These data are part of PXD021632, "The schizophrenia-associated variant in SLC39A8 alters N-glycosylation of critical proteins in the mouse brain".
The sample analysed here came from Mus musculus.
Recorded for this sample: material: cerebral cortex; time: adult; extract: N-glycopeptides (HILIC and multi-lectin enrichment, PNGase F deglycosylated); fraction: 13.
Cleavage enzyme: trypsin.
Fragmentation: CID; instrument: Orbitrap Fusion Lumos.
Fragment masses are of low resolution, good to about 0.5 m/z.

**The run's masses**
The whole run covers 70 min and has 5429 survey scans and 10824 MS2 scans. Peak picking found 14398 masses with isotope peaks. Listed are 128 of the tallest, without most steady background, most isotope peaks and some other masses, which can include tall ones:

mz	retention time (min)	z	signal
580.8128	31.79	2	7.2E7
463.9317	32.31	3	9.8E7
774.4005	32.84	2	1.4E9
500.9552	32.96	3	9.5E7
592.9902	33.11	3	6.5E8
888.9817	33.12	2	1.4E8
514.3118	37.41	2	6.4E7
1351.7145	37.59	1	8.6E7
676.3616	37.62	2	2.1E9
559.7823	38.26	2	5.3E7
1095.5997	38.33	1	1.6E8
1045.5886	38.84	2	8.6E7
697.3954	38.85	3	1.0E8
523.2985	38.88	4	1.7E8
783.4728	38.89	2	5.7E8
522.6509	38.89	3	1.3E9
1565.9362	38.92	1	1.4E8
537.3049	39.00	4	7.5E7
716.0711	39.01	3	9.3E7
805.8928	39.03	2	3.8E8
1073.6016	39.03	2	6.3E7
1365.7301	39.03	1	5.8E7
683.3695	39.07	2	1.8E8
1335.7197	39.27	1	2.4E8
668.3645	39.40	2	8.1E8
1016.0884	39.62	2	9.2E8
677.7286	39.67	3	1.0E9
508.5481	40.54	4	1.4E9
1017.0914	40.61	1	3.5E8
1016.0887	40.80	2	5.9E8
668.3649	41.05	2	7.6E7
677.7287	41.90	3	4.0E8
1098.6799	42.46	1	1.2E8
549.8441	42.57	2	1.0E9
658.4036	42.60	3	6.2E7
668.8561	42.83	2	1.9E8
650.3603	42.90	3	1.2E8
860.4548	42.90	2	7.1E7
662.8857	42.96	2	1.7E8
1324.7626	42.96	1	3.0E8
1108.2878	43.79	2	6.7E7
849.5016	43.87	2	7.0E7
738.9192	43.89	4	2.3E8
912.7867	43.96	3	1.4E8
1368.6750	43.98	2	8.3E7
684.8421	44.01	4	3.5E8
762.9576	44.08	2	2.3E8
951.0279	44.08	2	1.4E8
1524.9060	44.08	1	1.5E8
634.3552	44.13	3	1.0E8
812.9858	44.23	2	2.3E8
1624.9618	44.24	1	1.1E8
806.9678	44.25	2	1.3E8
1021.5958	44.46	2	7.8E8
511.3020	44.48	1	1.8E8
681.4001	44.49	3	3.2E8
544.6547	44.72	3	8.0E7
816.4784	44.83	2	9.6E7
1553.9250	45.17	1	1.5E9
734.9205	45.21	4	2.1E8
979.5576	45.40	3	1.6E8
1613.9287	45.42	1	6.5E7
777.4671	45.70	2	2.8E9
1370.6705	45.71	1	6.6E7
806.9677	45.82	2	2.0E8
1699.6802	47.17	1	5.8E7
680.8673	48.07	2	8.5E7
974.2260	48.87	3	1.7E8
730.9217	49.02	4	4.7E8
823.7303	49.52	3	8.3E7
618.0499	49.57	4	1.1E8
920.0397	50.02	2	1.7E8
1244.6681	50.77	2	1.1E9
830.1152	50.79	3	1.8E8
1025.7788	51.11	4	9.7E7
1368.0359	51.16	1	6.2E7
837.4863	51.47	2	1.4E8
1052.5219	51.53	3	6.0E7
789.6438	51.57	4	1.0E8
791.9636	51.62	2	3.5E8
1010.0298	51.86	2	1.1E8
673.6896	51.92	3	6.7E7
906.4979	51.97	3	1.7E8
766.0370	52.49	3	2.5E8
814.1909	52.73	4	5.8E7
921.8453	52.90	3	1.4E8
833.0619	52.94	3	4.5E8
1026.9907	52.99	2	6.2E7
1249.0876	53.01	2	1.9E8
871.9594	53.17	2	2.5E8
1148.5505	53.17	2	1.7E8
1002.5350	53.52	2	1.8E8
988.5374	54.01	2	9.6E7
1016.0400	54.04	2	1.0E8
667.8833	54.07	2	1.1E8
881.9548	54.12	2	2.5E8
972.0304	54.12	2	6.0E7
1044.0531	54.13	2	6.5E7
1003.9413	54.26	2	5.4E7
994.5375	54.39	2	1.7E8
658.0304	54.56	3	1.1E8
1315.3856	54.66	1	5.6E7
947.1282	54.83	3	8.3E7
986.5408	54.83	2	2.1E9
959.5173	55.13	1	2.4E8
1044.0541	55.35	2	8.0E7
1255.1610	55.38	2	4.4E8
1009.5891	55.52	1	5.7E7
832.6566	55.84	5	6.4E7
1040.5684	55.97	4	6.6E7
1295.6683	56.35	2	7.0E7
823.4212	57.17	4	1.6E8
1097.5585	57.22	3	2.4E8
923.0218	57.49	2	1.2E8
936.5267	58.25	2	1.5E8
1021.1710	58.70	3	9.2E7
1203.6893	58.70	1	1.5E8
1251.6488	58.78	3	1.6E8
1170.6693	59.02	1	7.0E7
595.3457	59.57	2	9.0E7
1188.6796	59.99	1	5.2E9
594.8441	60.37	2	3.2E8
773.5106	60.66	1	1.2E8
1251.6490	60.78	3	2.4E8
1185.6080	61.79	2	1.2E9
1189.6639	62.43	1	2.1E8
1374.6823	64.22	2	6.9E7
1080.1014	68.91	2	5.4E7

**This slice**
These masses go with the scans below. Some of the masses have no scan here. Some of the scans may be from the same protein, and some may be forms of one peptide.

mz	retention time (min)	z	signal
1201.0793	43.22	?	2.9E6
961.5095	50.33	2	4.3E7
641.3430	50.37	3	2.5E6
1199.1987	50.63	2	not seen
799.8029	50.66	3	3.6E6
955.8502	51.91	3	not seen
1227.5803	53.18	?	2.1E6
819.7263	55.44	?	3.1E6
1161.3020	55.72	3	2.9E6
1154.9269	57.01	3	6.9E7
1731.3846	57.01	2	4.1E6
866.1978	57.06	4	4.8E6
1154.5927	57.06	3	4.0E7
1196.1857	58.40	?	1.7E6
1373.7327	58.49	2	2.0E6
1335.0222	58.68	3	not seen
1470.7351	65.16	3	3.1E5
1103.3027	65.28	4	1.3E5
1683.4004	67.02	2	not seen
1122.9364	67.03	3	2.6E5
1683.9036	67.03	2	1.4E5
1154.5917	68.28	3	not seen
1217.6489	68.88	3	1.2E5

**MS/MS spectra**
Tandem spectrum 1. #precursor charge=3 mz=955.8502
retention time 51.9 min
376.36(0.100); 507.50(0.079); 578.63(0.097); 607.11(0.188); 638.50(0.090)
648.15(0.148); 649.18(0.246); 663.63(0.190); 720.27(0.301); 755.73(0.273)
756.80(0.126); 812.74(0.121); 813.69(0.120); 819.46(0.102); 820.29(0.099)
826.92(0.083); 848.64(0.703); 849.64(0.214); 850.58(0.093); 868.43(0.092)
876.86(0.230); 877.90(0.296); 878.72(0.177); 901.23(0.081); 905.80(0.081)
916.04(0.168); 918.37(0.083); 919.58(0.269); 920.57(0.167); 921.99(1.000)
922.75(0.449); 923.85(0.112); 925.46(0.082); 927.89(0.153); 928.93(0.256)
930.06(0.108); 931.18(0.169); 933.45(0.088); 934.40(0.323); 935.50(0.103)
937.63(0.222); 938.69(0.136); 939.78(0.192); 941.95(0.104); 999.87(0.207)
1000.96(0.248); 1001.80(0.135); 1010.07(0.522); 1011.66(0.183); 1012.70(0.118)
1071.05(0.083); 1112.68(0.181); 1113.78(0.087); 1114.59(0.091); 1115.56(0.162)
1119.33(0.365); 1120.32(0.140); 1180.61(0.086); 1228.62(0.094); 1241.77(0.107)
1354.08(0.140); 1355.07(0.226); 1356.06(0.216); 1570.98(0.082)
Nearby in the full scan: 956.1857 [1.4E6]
Peaks accounted for:
y1: 376.36
y7: 1114.59
y8: 1228.62
y14^2: 905.80
b6^2: 578.63
b7^2: 607.11
b8^2: 663.63
b9^2: 720.27
b10^2: 755.73
b11^2: 819.46
b12^2: 876.86
b13^2: 934.40
y16-H2O^2: 1010.07
Proposed peptides: {"(+229.16)-IK(+229.16)EQVVGLLAQNN(+0.98)C(+57.02)SC(+57.02)ESK(+229.16)": 0.55, "(+229.16)-IK(+229.16)EQVVGLLAQN(+0.98)NC(+57.02)SC(+57.02)ESK(+229.16)": 0.35}
Positional isomers that this scan does not fully resolve.

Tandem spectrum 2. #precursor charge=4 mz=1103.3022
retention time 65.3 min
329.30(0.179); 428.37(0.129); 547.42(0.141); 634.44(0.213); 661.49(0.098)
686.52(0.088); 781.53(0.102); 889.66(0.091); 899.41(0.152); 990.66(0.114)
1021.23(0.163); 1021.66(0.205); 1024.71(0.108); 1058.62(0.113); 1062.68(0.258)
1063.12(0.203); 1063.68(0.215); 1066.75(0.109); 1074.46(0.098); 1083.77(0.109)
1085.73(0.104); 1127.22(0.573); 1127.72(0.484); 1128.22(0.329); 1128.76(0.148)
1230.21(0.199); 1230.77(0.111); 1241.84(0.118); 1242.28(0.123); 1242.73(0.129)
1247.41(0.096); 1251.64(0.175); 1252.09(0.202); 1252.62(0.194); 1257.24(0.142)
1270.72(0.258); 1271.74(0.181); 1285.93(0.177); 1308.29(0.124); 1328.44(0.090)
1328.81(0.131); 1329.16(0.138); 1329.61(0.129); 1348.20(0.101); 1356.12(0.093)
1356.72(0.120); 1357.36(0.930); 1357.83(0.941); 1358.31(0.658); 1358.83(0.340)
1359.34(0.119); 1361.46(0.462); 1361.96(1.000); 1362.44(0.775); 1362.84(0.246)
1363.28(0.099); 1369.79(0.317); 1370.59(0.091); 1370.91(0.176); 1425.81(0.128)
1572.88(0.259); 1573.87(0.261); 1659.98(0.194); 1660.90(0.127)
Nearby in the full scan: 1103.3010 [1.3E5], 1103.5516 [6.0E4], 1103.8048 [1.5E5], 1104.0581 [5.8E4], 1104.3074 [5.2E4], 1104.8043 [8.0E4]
Peaks accounted for:
y3: 329.30
y4: 428.37
y9: 1021.66
b15^2: 1063.12
b16^2: 1127.72
b20^2: 1357.83
b25^2: 1659.98
y10-H2O: 1074.46
b7-NH3: 1242.73
Proposed peptides: {"(+229.16)-K(+229.16)LEPSN(+0.98)MGN(+0.98)LSFSC(+57.02)VEPYTVPVFFNATSYLEVPGR": 0.25, "(+229.16)-K(+229.16)LEPSNMGN(+0.98)LSFSC(+57.02)VEPYTVPVFFN(+0.98)ATSYLEVPGR": 0.25, "(+229.16)-K(+229.16)LEPSN(+0.98)MGNLSFSC(+57.02)VEPYTVPVFFN(+0.98)ATSYLEVPGR": 0.25, "anything else": 0.25}
Positional isomers that this scan does not fully resolve.

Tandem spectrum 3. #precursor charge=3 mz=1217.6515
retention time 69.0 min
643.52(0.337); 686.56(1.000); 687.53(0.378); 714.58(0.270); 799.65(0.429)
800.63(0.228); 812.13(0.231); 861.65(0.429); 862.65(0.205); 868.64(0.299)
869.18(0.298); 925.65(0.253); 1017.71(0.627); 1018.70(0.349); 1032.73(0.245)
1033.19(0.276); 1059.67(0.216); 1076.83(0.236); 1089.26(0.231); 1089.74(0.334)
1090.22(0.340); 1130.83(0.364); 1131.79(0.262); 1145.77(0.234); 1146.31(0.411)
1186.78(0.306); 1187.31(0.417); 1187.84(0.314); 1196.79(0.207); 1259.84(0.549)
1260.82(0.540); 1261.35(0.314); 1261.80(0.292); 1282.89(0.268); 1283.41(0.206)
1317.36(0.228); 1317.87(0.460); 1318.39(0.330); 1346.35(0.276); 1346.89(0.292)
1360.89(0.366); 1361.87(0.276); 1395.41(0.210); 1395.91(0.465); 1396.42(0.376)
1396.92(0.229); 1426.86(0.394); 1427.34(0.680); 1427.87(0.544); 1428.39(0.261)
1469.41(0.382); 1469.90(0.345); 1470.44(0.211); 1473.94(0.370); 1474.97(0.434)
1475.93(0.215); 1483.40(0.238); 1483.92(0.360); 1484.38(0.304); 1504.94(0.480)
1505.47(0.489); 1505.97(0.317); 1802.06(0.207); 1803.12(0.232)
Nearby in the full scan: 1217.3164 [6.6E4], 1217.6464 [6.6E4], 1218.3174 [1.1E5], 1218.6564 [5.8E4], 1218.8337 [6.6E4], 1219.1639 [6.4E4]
Peaks accounted for:
y5: 643.52
y6: 714.58
y7: 861.65
y9: 1017.71
y10: 1130.83
y11: 1259.84
y12: 1360.89
y13: 1473.94
y17: 1802.06
y26^2: 1427.34
b13^2: 869.18
b14^2: 925.65
b17^2: 1033.19
b18^2: 1089.74
b19^2: 1146.31
b21^2: 1261.35
b22^2: 1317.87
b23^2: 1346.35
b24^2: 1395.91
b25^2: 1469.41
b26^2: 1504.94
a7: 1032.73
y7 13C: 862.65
y9 13C: 1018.70
y12 13C: 1361.87
y17 13C: 1803.12
Proposed peptides: {"(+229.16)-VWN(+0.98)PAFDVTPHELITGGIITELGVFAPEELR": 0.65, "(+229.16)-VWNPAFDVTPHELITGGIITELGVFAPEELR with an M+1 precursor": 0.05, "anything else": 0.30}
Deamidation and a 13C precursor both add about 1 Da.

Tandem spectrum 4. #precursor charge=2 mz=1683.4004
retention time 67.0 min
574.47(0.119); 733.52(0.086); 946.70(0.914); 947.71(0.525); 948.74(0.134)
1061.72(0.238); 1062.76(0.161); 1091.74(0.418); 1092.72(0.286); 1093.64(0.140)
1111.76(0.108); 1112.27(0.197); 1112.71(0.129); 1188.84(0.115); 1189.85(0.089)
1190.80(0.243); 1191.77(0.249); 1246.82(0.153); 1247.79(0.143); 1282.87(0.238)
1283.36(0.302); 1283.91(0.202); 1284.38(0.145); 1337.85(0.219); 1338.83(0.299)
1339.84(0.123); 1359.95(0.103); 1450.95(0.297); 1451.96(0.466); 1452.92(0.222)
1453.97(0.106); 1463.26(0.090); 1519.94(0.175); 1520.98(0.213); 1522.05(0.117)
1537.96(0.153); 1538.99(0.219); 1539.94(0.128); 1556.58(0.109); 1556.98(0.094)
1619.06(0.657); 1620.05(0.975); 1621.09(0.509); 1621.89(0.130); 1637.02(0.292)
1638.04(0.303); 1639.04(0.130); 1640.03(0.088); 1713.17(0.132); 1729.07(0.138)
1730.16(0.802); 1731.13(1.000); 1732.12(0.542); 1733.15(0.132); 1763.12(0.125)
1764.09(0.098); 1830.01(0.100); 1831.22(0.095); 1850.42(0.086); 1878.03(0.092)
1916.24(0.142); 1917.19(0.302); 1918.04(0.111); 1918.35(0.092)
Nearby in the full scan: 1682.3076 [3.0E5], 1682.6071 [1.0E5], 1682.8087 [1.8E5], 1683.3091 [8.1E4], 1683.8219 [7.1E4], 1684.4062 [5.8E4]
Peaks accounted for:
y3: 574.47
y7: 946.70
y8: 1061.72
y9: 1189.85
y10: 1246.82
y11: 1359.95
y14: 1730.16
y16: 1916.24
b5: 733.52
b8: 1091.74
b9: 1190.80
b10: 1337.85
b11: 1450.95
b12: 1537.96
b13: 1637.02
b12-H2O: 1519.94
b12-NH3: 1520.98
b13-H2O: 1619.06
y7 13C: 947.71
y8 13C: 1062.76
b8 13C: 1092.72
y10 13C: 1247.79
b12-NH3 13C: 1522.05
b13 13C: 1638.04
y14 13C: 1731.13
Proposed peptides: {"(+229.16)-GLYGINEDVFLSVPC(+57.02)ILGQN(+0.98)GISDVVK(+229.16)": 0.95}

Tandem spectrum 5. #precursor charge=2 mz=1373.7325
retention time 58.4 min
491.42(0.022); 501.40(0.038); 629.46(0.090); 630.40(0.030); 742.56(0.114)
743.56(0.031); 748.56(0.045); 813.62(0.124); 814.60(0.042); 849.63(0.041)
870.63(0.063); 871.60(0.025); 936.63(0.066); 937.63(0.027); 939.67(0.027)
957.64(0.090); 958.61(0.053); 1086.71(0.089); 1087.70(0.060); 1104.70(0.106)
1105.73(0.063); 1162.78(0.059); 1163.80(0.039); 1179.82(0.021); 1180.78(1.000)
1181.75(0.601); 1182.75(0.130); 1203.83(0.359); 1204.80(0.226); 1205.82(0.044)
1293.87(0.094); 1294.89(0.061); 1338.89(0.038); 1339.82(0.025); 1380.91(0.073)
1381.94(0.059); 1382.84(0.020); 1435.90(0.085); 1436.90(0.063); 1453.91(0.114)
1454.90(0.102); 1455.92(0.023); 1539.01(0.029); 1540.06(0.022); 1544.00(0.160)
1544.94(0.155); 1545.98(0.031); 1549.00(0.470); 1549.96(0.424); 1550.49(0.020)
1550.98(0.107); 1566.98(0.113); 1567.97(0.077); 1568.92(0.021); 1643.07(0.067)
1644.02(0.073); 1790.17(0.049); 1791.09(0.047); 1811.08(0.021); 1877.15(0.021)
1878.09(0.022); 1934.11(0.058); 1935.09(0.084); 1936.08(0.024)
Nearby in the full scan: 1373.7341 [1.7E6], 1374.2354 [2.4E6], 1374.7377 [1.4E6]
Peaks accounted for:
y2: 491.42
y5: 748.56
y6: 849.63
y7: 936.63
y9: 1180.78
y10: 1293.87
y11: 1380.91
y12: 1544.00
y13: 1643.07
y14: 1790.17
y15: 1877.15
y16: 1934.11
b3: 501.40
b4: 629.46
b5: 742.56
b6: 813.62
b7: 870.63
b8: 957.64
b9: 1104.70
b10: 1203.83
b12: 1453.91
b13: 1566.98
b15: 1811.08
y9-H2O: 1162.78
b8-H2O: 939.67
b9-H2O: 1086.71
b12-H2O: 1435.90
b13-H2O: 1549.00
a11: 1338.89
a13: 1539.01
b4 13C: 630.40
b5 13C: 743.56
b6 13C: 814.60
b7 13C: 871.60
y7 13C: 937.63
b8 13C: 958.61
b9 13C: 1105.73
y9 13C: 1181.75
b10 13C: 1204.80
y10 13C: 1294.89
y11 13C: 1381.94
b12 13C: 1454.90
y12 13C: 1544.94
b13-H2O 13C: 1549.96
b13 13C: 1567.97
y13 13C: 1644.02
y14 13C: 1791.09
y15 13C: 1878.09
y16 13C: 1935.09
Proposed peptides: {"(+229.16)-AAEQIAGSFVYSIPFSTGTVN(+0.98)K(+229.16)": 0.95}

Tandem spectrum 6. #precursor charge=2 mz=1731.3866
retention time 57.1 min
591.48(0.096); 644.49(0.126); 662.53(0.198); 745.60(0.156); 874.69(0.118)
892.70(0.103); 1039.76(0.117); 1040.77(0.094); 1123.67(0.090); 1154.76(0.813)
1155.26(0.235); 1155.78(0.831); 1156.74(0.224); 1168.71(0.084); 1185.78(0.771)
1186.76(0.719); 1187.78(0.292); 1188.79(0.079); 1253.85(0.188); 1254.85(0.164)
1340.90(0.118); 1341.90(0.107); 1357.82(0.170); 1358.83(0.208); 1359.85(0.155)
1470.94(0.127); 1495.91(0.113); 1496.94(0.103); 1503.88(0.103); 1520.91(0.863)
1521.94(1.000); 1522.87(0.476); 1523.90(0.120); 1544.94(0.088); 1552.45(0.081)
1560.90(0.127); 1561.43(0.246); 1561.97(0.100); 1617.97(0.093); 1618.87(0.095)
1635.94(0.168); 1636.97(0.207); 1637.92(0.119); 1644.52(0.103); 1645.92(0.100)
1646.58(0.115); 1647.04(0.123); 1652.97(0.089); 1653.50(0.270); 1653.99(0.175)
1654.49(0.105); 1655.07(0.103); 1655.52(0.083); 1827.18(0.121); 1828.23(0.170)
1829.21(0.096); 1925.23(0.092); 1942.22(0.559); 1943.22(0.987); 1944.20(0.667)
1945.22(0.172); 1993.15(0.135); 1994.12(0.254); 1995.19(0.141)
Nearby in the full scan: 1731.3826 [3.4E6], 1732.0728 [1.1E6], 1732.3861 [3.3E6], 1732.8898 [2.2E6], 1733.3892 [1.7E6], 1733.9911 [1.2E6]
Peaks accounted for:
y3: 591.48
y4: 662.53
y8: 1185.78
y10: 1357.82
y11: 1520.91
y12: 1635.94
y13: 1993.15
b5: 745.60
b6: 892.70
b7: 1039.76
b8: 1154.76
b9: 1253.85
b10: 1340.90
b12: 1827.18
b13: 1942.22
y8-NH3: 1168.71
y11-NH3: 1503.88
b6-H2O: 874.69
b13-NH3: 1925.23
b4 or y4-H2O: 644.49
b7 13C: 1040.77
y8 13C: 1186.76
b9 13C: 1254.85
b10 13C: 1341.90
y11 13C: 1521.94
y12 13C: 1636.97
Proposed peptides: {"(+229.16)-ISTLTFFN(+0.98)VSEK(+229.16)DYGN(+0.98)YTC(+57.02)VATNK(+229.16)": 0.95}

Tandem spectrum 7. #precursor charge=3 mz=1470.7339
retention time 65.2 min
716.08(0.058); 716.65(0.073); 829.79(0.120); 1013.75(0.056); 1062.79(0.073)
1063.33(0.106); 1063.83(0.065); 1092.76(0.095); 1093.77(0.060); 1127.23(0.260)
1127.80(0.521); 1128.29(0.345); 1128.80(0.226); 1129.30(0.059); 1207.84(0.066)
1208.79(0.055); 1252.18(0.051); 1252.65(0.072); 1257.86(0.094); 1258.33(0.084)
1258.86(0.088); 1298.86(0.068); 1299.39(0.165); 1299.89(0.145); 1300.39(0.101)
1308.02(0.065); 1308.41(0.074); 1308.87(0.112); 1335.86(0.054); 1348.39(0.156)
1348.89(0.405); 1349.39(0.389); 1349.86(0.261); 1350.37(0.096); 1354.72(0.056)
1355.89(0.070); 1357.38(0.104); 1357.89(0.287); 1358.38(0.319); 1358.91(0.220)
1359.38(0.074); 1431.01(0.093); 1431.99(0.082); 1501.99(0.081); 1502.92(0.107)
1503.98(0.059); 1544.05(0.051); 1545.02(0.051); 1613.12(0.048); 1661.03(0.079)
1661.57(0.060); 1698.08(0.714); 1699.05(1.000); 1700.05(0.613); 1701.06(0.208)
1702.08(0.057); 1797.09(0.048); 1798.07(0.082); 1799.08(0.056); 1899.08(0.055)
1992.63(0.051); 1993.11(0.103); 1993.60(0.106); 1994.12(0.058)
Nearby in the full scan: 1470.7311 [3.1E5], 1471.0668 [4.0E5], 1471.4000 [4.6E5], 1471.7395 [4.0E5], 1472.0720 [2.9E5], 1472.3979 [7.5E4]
Peaks accounted for:
y10: 1092.76
y11: 1207.84
y12: 1354.72
y13: 1501.99
y15: 1698.08
y16: 1797.09
y30^2: 1699.05
b3: 829.79
b5: 1013.75
b9: 1431.01
b9^2: 716.08
b10: 1544.05
b15^2: 1062.79
b16^2: 1127.23
b19^2: 1308.02
b20^2: 1357.38
b8-NH3: 1299.89
b11-H2O: 1613.12
b20-H2O^2: 1348.39
y10 13C: 1093.77
y11 13C: 1208.79
b9 13C: 1431.99
b10 13C: 1545.02
Proposed peptides: {"(+229.16)-K(+229.16)LEPSN(+0.98)MGNLSFSC(+57.02)VEPYTVPVFFN(+0.98)ATSYLEVPGR": 0.45, "(+229.16)-K(+229.16)LEPSNMGN(+0.98)LSFSC(+57.02)VEPYTVPVFFN(+0.98)ATSYLEVPGR": 0.40, "anything else": 0.15}
Positional isomers that this scan does not fully resolve.

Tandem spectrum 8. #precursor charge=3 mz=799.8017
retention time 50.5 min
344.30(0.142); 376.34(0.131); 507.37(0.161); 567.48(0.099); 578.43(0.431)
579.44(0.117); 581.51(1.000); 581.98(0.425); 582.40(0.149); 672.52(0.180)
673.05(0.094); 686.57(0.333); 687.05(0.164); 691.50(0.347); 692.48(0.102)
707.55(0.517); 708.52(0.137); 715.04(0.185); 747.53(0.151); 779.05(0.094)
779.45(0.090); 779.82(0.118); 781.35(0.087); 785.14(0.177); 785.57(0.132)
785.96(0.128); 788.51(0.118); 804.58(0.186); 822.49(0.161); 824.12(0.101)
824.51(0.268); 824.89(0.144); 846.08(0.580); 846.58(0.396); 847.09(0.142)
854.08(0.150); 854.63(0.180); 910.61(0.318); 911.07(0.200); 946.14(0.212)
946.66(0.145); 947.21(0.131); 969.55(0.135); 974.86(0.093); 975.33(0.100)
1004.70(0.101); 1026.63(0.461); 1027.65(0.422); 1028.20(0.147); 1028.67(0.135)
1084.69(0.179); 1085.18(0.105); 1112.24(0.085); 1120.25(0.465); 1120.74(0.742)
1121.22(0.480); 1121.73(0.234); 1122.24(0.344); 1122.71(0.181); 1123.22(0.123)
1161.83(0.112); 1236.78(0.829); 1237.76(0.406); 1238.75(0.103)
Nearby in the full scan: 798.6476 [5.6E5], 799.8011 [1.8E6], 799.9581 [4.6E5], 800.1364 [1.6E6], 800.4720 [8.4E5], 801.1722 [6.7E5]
Peaks accounted for:
y1: 376.34
y4: 707.55
y5: 822.49
y6: 969.55
y7: 1026.63
y9: 1236.78
y11^2: 854.08
y13^2: 946.14
b1: 344.30
b2: 507.37
b4: 691.50
b5: 804.58
b6: 1161.83
b6^2: 581.51
b8^2: 686.57
b9^2: 715.04
b11^2: 846.08
y3 or b3: 578.43
b10^2 or y10-H2O^2: 788.51
y12^2 or b12^2: 910.61
b4 13C: 692.48
y4 13C: 708.52
y9 13C: 1237.76
Proposed peptides: {"(+229.16)-NYAIIK(+229.16)PIGFN(+0.98)ETTK(+229.16)": 0.98}

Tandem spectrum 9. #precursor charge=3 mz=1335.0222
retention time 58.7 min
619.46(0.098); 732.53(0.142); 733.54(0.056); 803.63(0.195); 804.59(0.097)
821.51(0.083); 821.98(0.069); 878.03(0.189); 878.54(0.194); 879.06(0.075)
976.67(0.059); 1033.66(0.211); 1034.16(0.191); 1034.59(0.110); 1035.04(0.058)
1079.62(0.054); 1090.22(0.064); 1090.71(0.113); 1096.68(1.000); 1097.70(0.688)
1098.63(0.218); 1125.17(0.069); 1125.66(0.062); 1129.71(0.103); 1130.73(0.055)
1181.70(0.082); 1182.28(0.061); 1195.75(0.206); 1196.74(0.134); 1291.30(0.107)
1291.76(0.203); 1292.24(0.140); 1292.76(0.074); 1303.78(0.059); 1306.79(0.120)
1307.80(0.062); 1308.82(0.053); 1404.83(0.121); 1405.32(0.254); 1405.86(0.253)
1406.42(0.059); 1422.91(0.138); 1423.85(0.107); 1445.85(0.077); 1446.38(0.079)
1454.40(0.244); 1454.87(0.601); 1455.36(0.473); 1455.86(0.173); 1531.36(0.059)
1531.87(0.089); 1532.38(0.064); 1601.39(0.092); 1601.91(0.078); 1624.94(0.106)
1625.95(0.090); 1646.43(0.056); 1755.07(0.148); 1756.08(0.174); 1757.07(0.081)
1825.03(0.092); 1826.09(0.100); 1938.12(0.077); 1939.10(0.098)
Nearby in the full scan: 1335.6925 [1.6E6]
Peaks accounted for:
y7: 1096.68
y8: 1195.75
y10: 1422.91
y12: 1624.94
y14: 1825.03
y15: 1938.12
b3: 619.46
b4: 732.53
b5: 803.63
b8: 1129.71
b12^2: 821.51
b13: 1755.07
b13^2: 878.03
b16^2: 1033.66
b17^2: 1090.22
b21^2: 1291.30
b24^2: 1454.40
y7-NH3: 1079.62
y9-NH3: 1306.79
y10-NH3: 1405.86
b23^2 or y10-H2O: 1404.83
b4 13C: 733.54
b5 13C: 804.59
y7 13C: 1097.70
b8 13C: 1130.73
y8 13C: 1196.74
y9-NH3 13C: 1307.80
y10 13C: 1423.85
y12 13C: 1625.95
b13 13C: 1756.08
y14 13C: 1826.09
y15 13C: 1939.10
Proposed peptides: {"(+229.16)-EFILAPNDHFNNLPVN(+0.98)ISLSDVQVPTNMYNK(+229.16)": 0.40, "(+229.16)-EFILAPNDHFN(+0.98)NLPVNISLSDVQVPTNMYNK(+229.16)": 0.15, "(+229.16)-EFILAPNDHFNN(+0.98)LPVNISLSDVQVPTNMYNK(+229.16)": 0.15, "(+229.16)-EFILAPN(+0.98)DHFNNLPVNISLSDVQVPTNMYNK(+229.16)": 0.15, "anything else": 0.15}
Positional isomers that this scan does not fully resolve.

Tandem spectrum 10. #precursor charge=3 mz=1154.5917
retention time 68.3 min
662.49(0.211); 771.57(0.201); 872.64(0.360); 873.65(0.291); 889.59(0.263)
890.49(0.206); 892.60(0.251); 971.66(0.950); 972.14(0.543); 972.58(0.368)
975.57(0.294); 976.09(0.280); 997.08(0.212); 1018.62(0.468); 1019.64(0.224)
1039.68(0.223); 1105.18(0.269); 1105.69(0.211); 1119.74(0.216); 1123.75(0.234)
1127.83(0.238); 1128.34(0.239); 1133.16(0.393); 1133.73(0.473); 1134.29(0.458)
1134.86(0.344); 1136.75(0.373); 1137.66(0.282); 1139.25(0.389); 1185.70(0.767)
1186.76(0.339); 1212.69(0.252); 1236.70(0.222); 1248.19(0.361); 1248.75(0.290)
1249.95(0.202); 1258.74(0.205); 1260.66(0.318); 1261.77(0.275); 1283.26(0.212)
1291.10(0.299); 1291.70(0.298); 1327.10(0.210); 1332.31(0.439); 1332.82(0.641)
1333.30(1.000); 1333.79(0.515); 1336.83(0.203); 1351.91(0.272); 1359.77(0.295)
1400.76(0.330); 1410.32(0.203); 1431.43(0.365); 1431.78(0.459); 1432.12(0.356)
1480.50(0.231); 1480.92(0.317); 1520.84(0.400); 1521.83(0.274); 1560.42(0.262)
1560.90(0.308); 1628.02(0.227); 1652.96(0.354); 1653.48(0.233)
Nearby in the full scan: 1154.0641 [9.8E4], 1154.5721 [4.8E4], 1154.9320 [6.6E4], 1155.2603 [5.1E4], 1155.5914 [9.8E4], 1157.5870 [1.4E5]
Same neutral mass as scan 6, in a different charge state, but 11 min later. The peaks in common include that scan's b6, b7, y4, y8 and y11.
Peaks accounted for:
y4: 662.49
y8: 1185.70
y11: 1520.84
y13^2: 997.08
y15^2: 1105.18
y23^2: 1560.42
b6: 892.60
b7: 1039.68
b13^2: 971.66
b16^2: 1139.25
b20^2: 1400.76
b9-NH3: 1236.70
y8 13C: 1186.76
y11 13C: 1521.83
Proposed peptides: {"(+229.16)-ISTLTFFN(+0.98)VSEK(+229.16)DYGN(+0.98)YTC(+57.02)VATNK(+229.16)": 0.60, "anything else": 0.40}

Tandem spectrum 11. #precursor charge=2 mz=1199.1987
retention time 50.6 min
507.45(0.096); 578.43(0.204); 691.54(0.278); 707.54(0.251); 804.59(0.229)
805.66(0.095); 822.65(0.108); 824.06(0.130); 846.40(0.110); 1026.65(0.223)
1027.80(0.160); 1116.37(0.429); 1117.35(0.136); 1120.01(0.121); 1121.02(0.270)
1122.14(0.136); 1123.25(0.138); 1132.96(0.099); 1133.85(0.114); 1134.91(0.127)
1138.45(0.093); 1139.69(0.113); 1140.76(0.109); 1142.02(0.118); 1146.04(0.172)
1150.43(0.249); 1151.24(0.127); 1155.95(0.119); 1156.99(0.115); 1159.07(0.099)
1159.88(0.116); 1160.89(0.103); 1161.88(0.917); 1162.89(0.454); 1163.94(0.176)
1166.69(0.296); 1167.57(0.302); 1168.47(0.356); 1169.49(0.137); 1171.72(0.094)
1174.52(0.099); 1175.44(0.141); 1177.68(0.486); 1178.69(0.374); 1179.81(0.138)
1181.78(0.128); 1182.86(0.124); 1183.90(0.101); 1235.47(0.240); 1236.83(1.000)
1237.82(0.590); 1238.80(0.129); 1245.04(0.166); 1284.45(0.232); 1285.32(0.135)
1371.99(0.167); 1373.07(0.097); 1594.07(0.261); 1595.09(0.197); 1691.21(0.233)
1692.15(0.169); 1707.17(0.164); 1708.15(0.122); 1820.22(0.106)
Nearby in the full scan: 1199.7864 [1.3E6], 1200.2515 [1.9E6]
Same neutral mass as scan 8, in a different charge state and at about the same time. Shared peaks include scan 8's b2, b4, b5, b6, y4, y5, y7 and y9.
Peaks accounted for:
y4: 707.54
y5: 822.65
y7: 1026.65
y8: 1139.69
y9: 1236.83
y10: 1594.07
y11: 1707.17
y12: 1820.22
b2: 507.45
b4: 691.54
b5: 804.59
b6: 1161.88
b8: 1371.99
b11: 1691.21
a6: 1133.85
b3 or y3: 578.43
b5 13C: 805.66
y7 13C: 1027.80
b6 13C: 1162.89
y9 13C: 1237.82
b8 13C: 1373.07
y10 13C: 1595.09
b11 13C: 1692.15
y11 13C: 1708.15
Proposed peptides: {"(+229.16)-NYAIIK(+229.16)PIGFN(+0.98)ETTK(+229.16)": 0.99}

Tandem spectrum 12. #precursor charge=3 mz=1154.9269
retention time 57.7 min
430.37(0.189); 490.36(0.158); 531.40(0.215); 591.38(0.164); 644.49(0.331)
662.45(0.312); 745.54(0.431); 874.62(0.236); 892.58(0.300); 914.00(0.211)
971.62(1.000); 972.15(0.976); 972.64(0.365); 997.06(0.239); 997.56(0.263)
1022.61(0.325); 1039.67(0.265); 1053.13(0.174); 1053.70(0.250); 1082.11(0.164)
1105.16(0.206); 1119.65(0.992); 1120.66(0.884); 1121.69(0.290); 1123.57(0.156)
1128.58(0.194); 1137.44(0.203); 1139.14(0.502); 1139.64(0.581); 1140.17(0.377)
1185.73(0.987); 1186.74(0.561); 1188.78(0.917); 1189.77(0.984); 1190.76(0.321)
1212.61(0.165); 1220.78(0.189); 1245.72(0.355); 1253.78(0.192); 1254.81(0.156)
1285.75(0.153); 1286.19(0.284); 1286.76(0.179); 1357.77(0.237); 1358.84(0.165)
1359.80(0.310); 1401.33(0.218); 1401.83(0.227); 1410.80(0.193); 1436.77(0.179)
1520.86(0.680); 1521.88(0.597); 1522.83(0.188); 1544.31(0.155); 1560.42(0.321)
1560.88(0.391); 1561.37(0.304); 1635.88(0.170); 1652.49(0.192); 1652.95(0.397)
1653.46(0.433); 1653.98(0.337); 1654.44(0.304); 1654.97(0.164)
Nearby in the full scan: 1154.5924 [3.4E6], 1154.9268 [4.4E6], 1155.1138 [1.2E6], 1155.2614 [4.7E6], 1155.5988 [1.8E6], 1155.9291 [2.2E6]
Peaks accounted for:
y2: 490.36
y3: 591.38
y4: 662.45
y7: 1022.61
y8: 1185.73
y10: 1357.77
y11: 1520.86
y12: 1635.88
y13^2: 997.06
y15^2: 1105.16
b2: 430.37
b3: 531.40
b4: 644.49
b5: 745.54
b6: 892.58
b7: 1039.67
b12^2: 914.00
b6-H2O: 874.62
y8 13C: 1186.74
y11 13C: 1521.88
Proposed peptides: {"(+229.16)-ISTLTFFNVSEK(+229.16)DYGN(+0.98)YTC(+57.02)VATNK(+229.16) with an M+2 precursor": 0.80, "anything else": 0.20}

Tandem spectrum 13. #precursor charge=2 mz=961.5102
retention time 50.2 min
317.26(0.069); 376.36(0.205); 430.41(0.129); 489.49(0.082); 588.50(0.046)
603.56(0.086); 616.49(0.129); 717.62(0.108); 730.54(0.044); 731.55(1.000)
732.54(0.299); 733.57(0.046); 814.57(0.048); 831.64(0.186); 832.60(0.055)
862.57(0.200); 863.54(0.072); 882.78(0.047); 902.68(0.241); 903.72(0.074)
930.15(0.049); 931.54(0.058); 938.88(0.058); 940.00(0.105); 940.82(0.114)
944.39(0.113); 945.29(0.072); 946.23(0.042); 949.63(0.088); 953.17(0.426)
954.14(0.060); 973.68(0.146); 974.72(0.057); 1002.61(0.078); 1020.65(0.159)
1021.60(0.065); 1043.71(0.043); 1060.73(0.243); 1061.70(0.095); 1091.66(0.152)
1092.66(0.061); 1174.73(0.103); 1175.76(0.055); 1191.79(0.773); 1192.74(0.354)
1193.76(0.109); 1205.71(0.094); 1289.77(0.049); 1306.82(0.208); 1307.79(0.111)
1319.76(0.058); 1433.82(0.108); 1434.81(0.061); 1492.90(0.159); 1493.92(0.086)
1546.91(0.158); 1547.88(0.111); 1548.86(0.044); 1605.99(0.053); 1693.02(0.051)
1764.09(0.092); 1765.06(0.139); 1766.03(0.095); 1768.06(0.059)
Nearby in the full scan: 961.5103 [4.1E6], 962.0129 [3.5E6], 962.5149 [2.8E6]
Peaks accounted for:
y1: 376.36
y2: 489.49
y3: 603.56
y4: 717.62
y5: 831.64
y6: 902.68
y7: 973.68
y8: 1060.73
y9: 1191.79
y10: 1306.82
y11: 1492.90
y12: 1605.99
b1: 317.26
b2: 430.41
b3: 616.49
b4: 731.55
b5: 862.57
b6: 949.63
b7: 1020.65
b8: 1091.66
b9: 1205.71
b10: 1319.76
b11: 1433.82
b12: 1546.91
y5-NH3: 814.57
y8-NH3: 1043.71
y9-NH3: 1174.73
y10-NH3: 1289.77
b6-H2O: 931.54
b7-H2O: 1002.61
a3: 588.50
b4 13C: 732.54
y5 13C: 832.60
b5 13C: 863.54
y6 13C: 903.72
y7 13C: 974.72
b7 13C: 1021.60
y8 13C: 1061.70
b8 13C: 1092.66
y9-NH3 13C: 1175.76
y9 13C: 1192.74
y10 13C: 1307.79
b11 13C: 1434.81
y11 13C: 1493.92
b12 13C: 1547.88
Proposed peptides: {"(+229.16)-SLWN(+0.98)MSAANNNIK(+229.16)": 0.99}

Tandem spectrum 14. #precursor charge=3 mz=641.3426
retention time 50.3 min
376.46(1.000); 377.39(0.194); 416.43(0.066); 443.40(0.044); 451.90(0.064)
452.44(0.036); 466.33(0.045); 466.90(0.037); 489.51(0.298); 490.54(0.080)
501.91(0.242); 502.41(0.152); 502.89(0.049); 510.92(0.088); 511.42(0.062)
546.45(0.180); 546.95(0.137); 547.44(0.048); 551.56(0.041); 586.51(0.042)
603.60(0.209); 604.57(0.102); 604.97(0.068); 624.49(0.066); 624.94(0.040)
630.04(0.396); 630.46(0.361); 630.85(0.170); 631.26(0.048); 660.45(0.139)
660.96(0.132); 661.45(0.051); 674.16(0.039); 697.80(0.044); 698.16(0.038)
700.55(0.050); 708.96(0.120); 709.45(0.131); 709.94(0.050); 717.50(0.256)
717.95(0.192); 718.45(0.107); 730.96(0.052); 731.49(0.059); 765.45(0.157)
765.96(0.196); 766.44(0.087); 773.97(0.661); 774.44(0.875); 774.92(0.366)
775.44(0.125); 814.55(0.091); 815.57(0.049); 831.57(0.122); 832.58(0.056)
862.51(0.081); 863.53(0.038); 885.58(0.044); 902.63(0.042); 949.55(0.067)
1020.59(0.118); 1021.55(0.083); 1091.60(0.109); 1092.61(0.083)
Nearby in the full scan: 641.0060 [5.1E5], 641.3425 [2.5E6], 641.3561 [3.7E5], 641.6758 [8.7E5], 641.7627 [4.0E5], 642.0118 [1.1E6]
The same neutral mass as scan 13, at another charge and at about the same time. Shared peaks include scan 13's b6, b7, b8, y1, y2, y4, y5 and y6.
Peaks accounted for:
y1: 376.46
y2: 489.51
y4: 717.50
y5: 831.57
y5^2: 416.43
y6: 902.63
y6^2: 451.90
b4: 731.49
b5: 862.51
b6: 949.55
b7: 1020.59
b7^2: 510.92
b8: 1091.60
b8^2: 546.45
b10^2: 660.45
b12^2: 773.97
y3-NH3: 586.51
y4-NH3: 700.55
y5-NH3: 814.55
y6-NH3: 885.58
b6-H2O^2: 466.33
b7-H2O^2: 501.91
y3 or b9^2: 603.60
y1 13C: 377.39
y2 13C: 490.54
y5-NH3 13C: 815.57
y5 13C: 832.58
b5 13C: 863.53
b7 13C: 1021.55
b8 13C: 1092.61
Proposed peptides: {"(+229.16)-SLWN(+0.98)MSAANNNIK(+229.16)": 0.95}

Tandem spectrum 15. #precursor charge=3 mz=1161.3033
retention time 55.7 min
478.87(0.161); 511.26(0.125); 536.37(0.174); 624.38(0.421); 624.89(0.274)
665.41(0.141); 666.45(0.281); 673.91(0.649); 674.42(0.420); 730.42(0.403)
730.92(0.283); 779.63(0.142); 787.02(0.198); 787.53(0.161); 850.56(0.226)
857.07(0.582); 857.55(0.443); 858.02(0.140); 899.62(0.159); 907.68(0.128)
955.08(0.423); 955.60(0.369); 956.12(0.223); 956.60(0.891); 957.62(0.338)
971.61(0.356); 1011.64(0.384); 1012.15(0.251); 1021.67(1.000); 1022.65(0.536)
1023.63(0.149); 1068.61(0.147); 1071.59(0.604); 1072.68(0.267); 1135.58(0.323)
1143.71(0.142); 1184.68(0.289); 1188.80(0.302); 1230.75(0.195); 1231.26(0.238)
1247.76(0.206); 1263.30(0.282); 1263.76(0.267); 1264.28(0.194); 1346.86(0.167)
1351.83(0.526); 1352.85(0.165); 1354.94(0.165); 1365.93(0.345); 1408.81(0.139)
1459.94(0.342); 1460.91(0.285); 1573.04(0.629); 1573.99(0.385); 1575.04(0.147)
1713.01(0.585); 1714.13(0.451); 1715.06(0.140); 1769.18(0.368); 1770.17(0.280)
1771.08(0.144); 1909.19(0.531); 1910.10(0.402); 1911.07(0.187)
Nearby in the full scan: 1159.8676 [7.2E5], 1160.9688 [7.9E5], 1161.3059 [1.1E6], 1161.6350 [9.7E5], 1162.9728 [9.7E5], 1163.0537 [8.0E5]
Peaks accounted for:
y7: 899.62
y8: 956.60
y8^2: 478.87
y9: 1071.59
y9^2: 536.37
y10: 1184.68
y15: 1713.01
y15^2: 857.07
y17: 1909.19
y17^2: 955.08
y18^2: 1011.64
y25^2: 1351.83
b4: 666.45
b5: 779.63
b6: 850.56
b7: 907.68
b8: 1021.67
b8^2: 511.26
b10: 1247.76
b10^2: 624.38
b11: 1346.86
b11^2: 673.91
b12: 1459.94
b12^2: 730.42
b13: 1573.04
b13^2: 787.02
b15: 1769.18
b22^2: 1263.30
b25-H2O^2: 1354.94
y22^2 or b10-NH3: 1230.75
y8 13C: 957.62
b8 13C: 1022.65
y9 13C: 1072.68
b12 13C: 1460.91
b13 13C: 1573.99
y15 13C: 1714.13
b15 13C: 1770.17
y17 13C: 1910.10
Proposed peptides: {"(+229.16)-HIADLAGNPEVILPVPAFNVIN(+0.98)GGSHAGNK(+229.16) with an M+1 precursor": 0.80, "(+229.16)-HIADLAGNPEVILPVPAFN(+0.98)VIN(+0.98)GGSHAGNK(+229.16)": 0.05, "anything else": 0.15}
Deamidation and a 13C precursor both add about 1 Da.

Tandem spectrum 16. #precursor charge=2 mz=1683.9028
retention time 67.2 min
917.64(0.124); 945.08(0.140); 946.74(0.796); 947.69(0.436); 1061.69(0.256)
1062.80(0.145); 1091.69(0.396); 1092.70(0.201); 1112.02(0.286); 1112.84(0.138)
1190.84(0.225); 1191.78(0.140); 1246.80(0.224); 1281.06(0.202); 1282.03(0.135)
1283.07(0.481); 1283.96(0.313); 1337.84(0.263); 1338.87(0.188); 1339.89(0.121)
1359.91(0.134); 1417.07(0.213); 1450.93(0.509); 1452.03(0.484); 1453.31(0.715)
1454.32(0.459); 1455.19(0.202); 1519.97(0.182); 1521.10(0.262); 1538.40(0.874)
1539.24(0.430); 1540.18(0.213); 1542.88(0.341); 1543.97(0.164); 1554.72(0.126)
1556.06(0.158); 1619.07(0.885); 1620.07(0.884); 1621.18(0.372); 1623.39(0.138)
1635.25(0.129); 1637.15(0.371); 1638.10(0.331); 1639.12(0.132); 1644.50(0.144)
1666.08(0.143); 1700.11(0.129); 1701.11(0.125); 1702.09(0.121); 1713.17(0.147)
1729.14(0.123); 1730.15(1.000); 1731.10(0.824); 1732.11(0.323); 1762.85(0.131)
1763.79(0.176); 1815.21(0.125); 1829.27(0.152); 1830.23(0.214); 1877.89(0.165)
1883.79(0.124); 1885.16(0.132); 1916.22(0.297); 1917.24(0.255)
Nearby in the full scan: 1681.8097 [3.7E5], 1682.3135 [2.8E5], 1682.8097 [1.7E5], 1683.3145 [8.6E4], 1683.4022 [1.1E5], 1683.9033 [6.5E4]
Peaks accounted for:
y7: 946.74
y8: 1061.69
y10: 1246.80
y11: 1359.91
y14: 1730.15
y15: 1829.27
y16: 1916.22
b8: 1091.69
b9: 1190.84
b10: 1337.84
b11: 1450.93
b13: 1637.15
b12-H2O: 1519.97
y7 13C: 947.69
y8 13C: 1062.80
b8 13C: 1092.70
b9 13C: 1191.78
b10 13C: 1338.87
b11 13C: 1452.03
b13 13C: 1638.10
y14 13C: 1731.10
y15 13C: 1830.23
y16 13C: 1917.24
Proposed peptides: {"(+229.16)-GLYGINEDVFLSVPC(+57.02)ILGQN(+0.98)GISDVVK(+229.16) with an M+1 precursor": 0.85, "anything else": 0.15}

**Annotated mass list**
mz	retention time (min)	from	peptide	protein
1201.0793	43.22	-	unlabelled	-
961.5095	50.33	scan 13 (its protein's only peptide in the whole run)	(+229.16)-SLWN(+0.98)MSAANNNIK(+229.16)	Omg (rests on one peptide)
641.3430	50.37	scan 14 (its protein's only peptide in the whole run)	(+229.16)-SLWN(+0.98)MSAANNNIK(+229.16)	Omg (rests on one peptide)
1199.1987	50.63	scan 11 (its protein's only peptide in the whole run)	(+229.16)-NYAIIK(+229.16)PIGFN(+0.98)ETTK(+229.16)	Itgb8 (rests on one peptide)
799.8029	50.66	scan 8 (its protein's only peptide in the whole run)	(+229.16)-NYAIIK(+229.16)PIGFN(+0.98)ETTK(+229.16)	Itgb8 (rests on one peptide)
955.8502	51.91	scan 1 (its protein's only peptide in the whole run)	(+229.16)-IK(+229.16)EQVVGLLAQNN(+0.98)C(+57.02)SC(+57.02)ESK(+229.16) (site uncertain)	B4galnt1 (rests on one peptide)
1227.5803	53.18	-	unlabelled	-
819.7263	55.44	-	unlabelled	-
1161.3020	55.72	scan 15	(+229.16)-HIADLAGNPEVILPVPAFNVIN(+0.98)GGSHAGNK(+229.16) with an M+1 precursor (uncertain)	Eno1
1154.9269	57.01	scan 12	(+229.16)-ISTLTFFNVSEK(+229.16)DYGN(+0.98)YTC(+57.02)VATNK(+229.16) with an M+2 precursor (uncertain)	Opcml, if the peptide is right
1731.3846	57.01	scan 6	(+229.16)-ISTLTFFN(+0.98)VSEK(+229.16)DYGN(+0.98)YTC(+57.02)VATNK(+229.16)	Opcml
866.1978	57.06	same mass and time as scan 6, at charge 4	(+229.16)-ISTLTFFN(+0.98)VSEK(+229.16)DYGN(+0.98)YTC(+57.02)VATNK(+229.16)	Opcml
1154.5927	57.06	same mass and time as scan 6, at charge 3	(+229.16)-ISTLTFFN(+0.98)VSEK(+229.16)DYGN(+0.98)YTC(+57.02)VATNK(+229.16)	Opcml
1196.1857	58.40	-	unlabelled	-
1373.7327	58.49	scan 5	(+229.16)-AAEQIAGSFVYSIPFSTGTVN(+0.98)K(+229.16)	Cacna2d3
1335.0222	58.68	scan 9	(+229.16)-EFILAPNDHFNNLPVN(+0.98)ISLSDVQVPTNMYNK(+229.16) (only a guess)	Cacna2d3, if the peptide is right
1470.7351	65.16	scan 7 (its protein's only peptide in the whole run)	(+229.16)-K(+229.16)LEPSN(+0.98)MGNLSFSC(+57.02)VEPYTVPVFFN(+0.98)ATSYLEVPGR (site uncertain)	Cntnap2 (rests on one peptide)
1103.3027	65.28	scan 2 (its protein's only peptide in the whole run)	(+229.16)-K(+229.16)LEPSN(+0.98)MGN(+0.98)LSFSC(+57.02)VEPYTVPVFFNATSYLEVPGR (only a guess)	Cntnap2, if the peptide is right (rests on one peptide)
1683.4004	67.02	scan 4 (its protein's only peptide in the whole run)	(+229.16)-GLYGINEDVFLSVPC(+57.02)ILGQN(+0.98)GISDVVK(+229.16)	Ldha (rests on one peptide)
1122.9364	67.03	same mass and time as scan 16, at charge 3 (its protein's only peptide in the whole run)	(+229.16)-GLYGINEDVFLSVPC(+57.02)ILGQN(+0.98)GISDVVK(+229.16) with an M+1 precursor	Ldha (rests on one peptide)
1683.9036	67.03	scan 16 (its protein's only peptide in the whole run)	(+229.16)-GLYGINEDVFLSVPC(+57.02)ILGQN(+0.98)GISDVVK(+229.16) with an M+1 precursor	Ldha (rests on one peptide)
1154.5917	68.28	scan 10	(+229.16)-ISTLTFFN(+0.98)VSEK(+229.16)DYGN(+0.98)YTC(+57.02)VATNK(+229.16) (uncertain)	Opcml, if the peptide is right
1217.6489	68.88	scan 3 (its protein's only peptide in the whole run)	(+229.16)-VWN(+0.98)PAFDVTPHELITGGIITELGVFAPEELR (uncertain)	Mri1, if the peptide is right (rests on one peptide)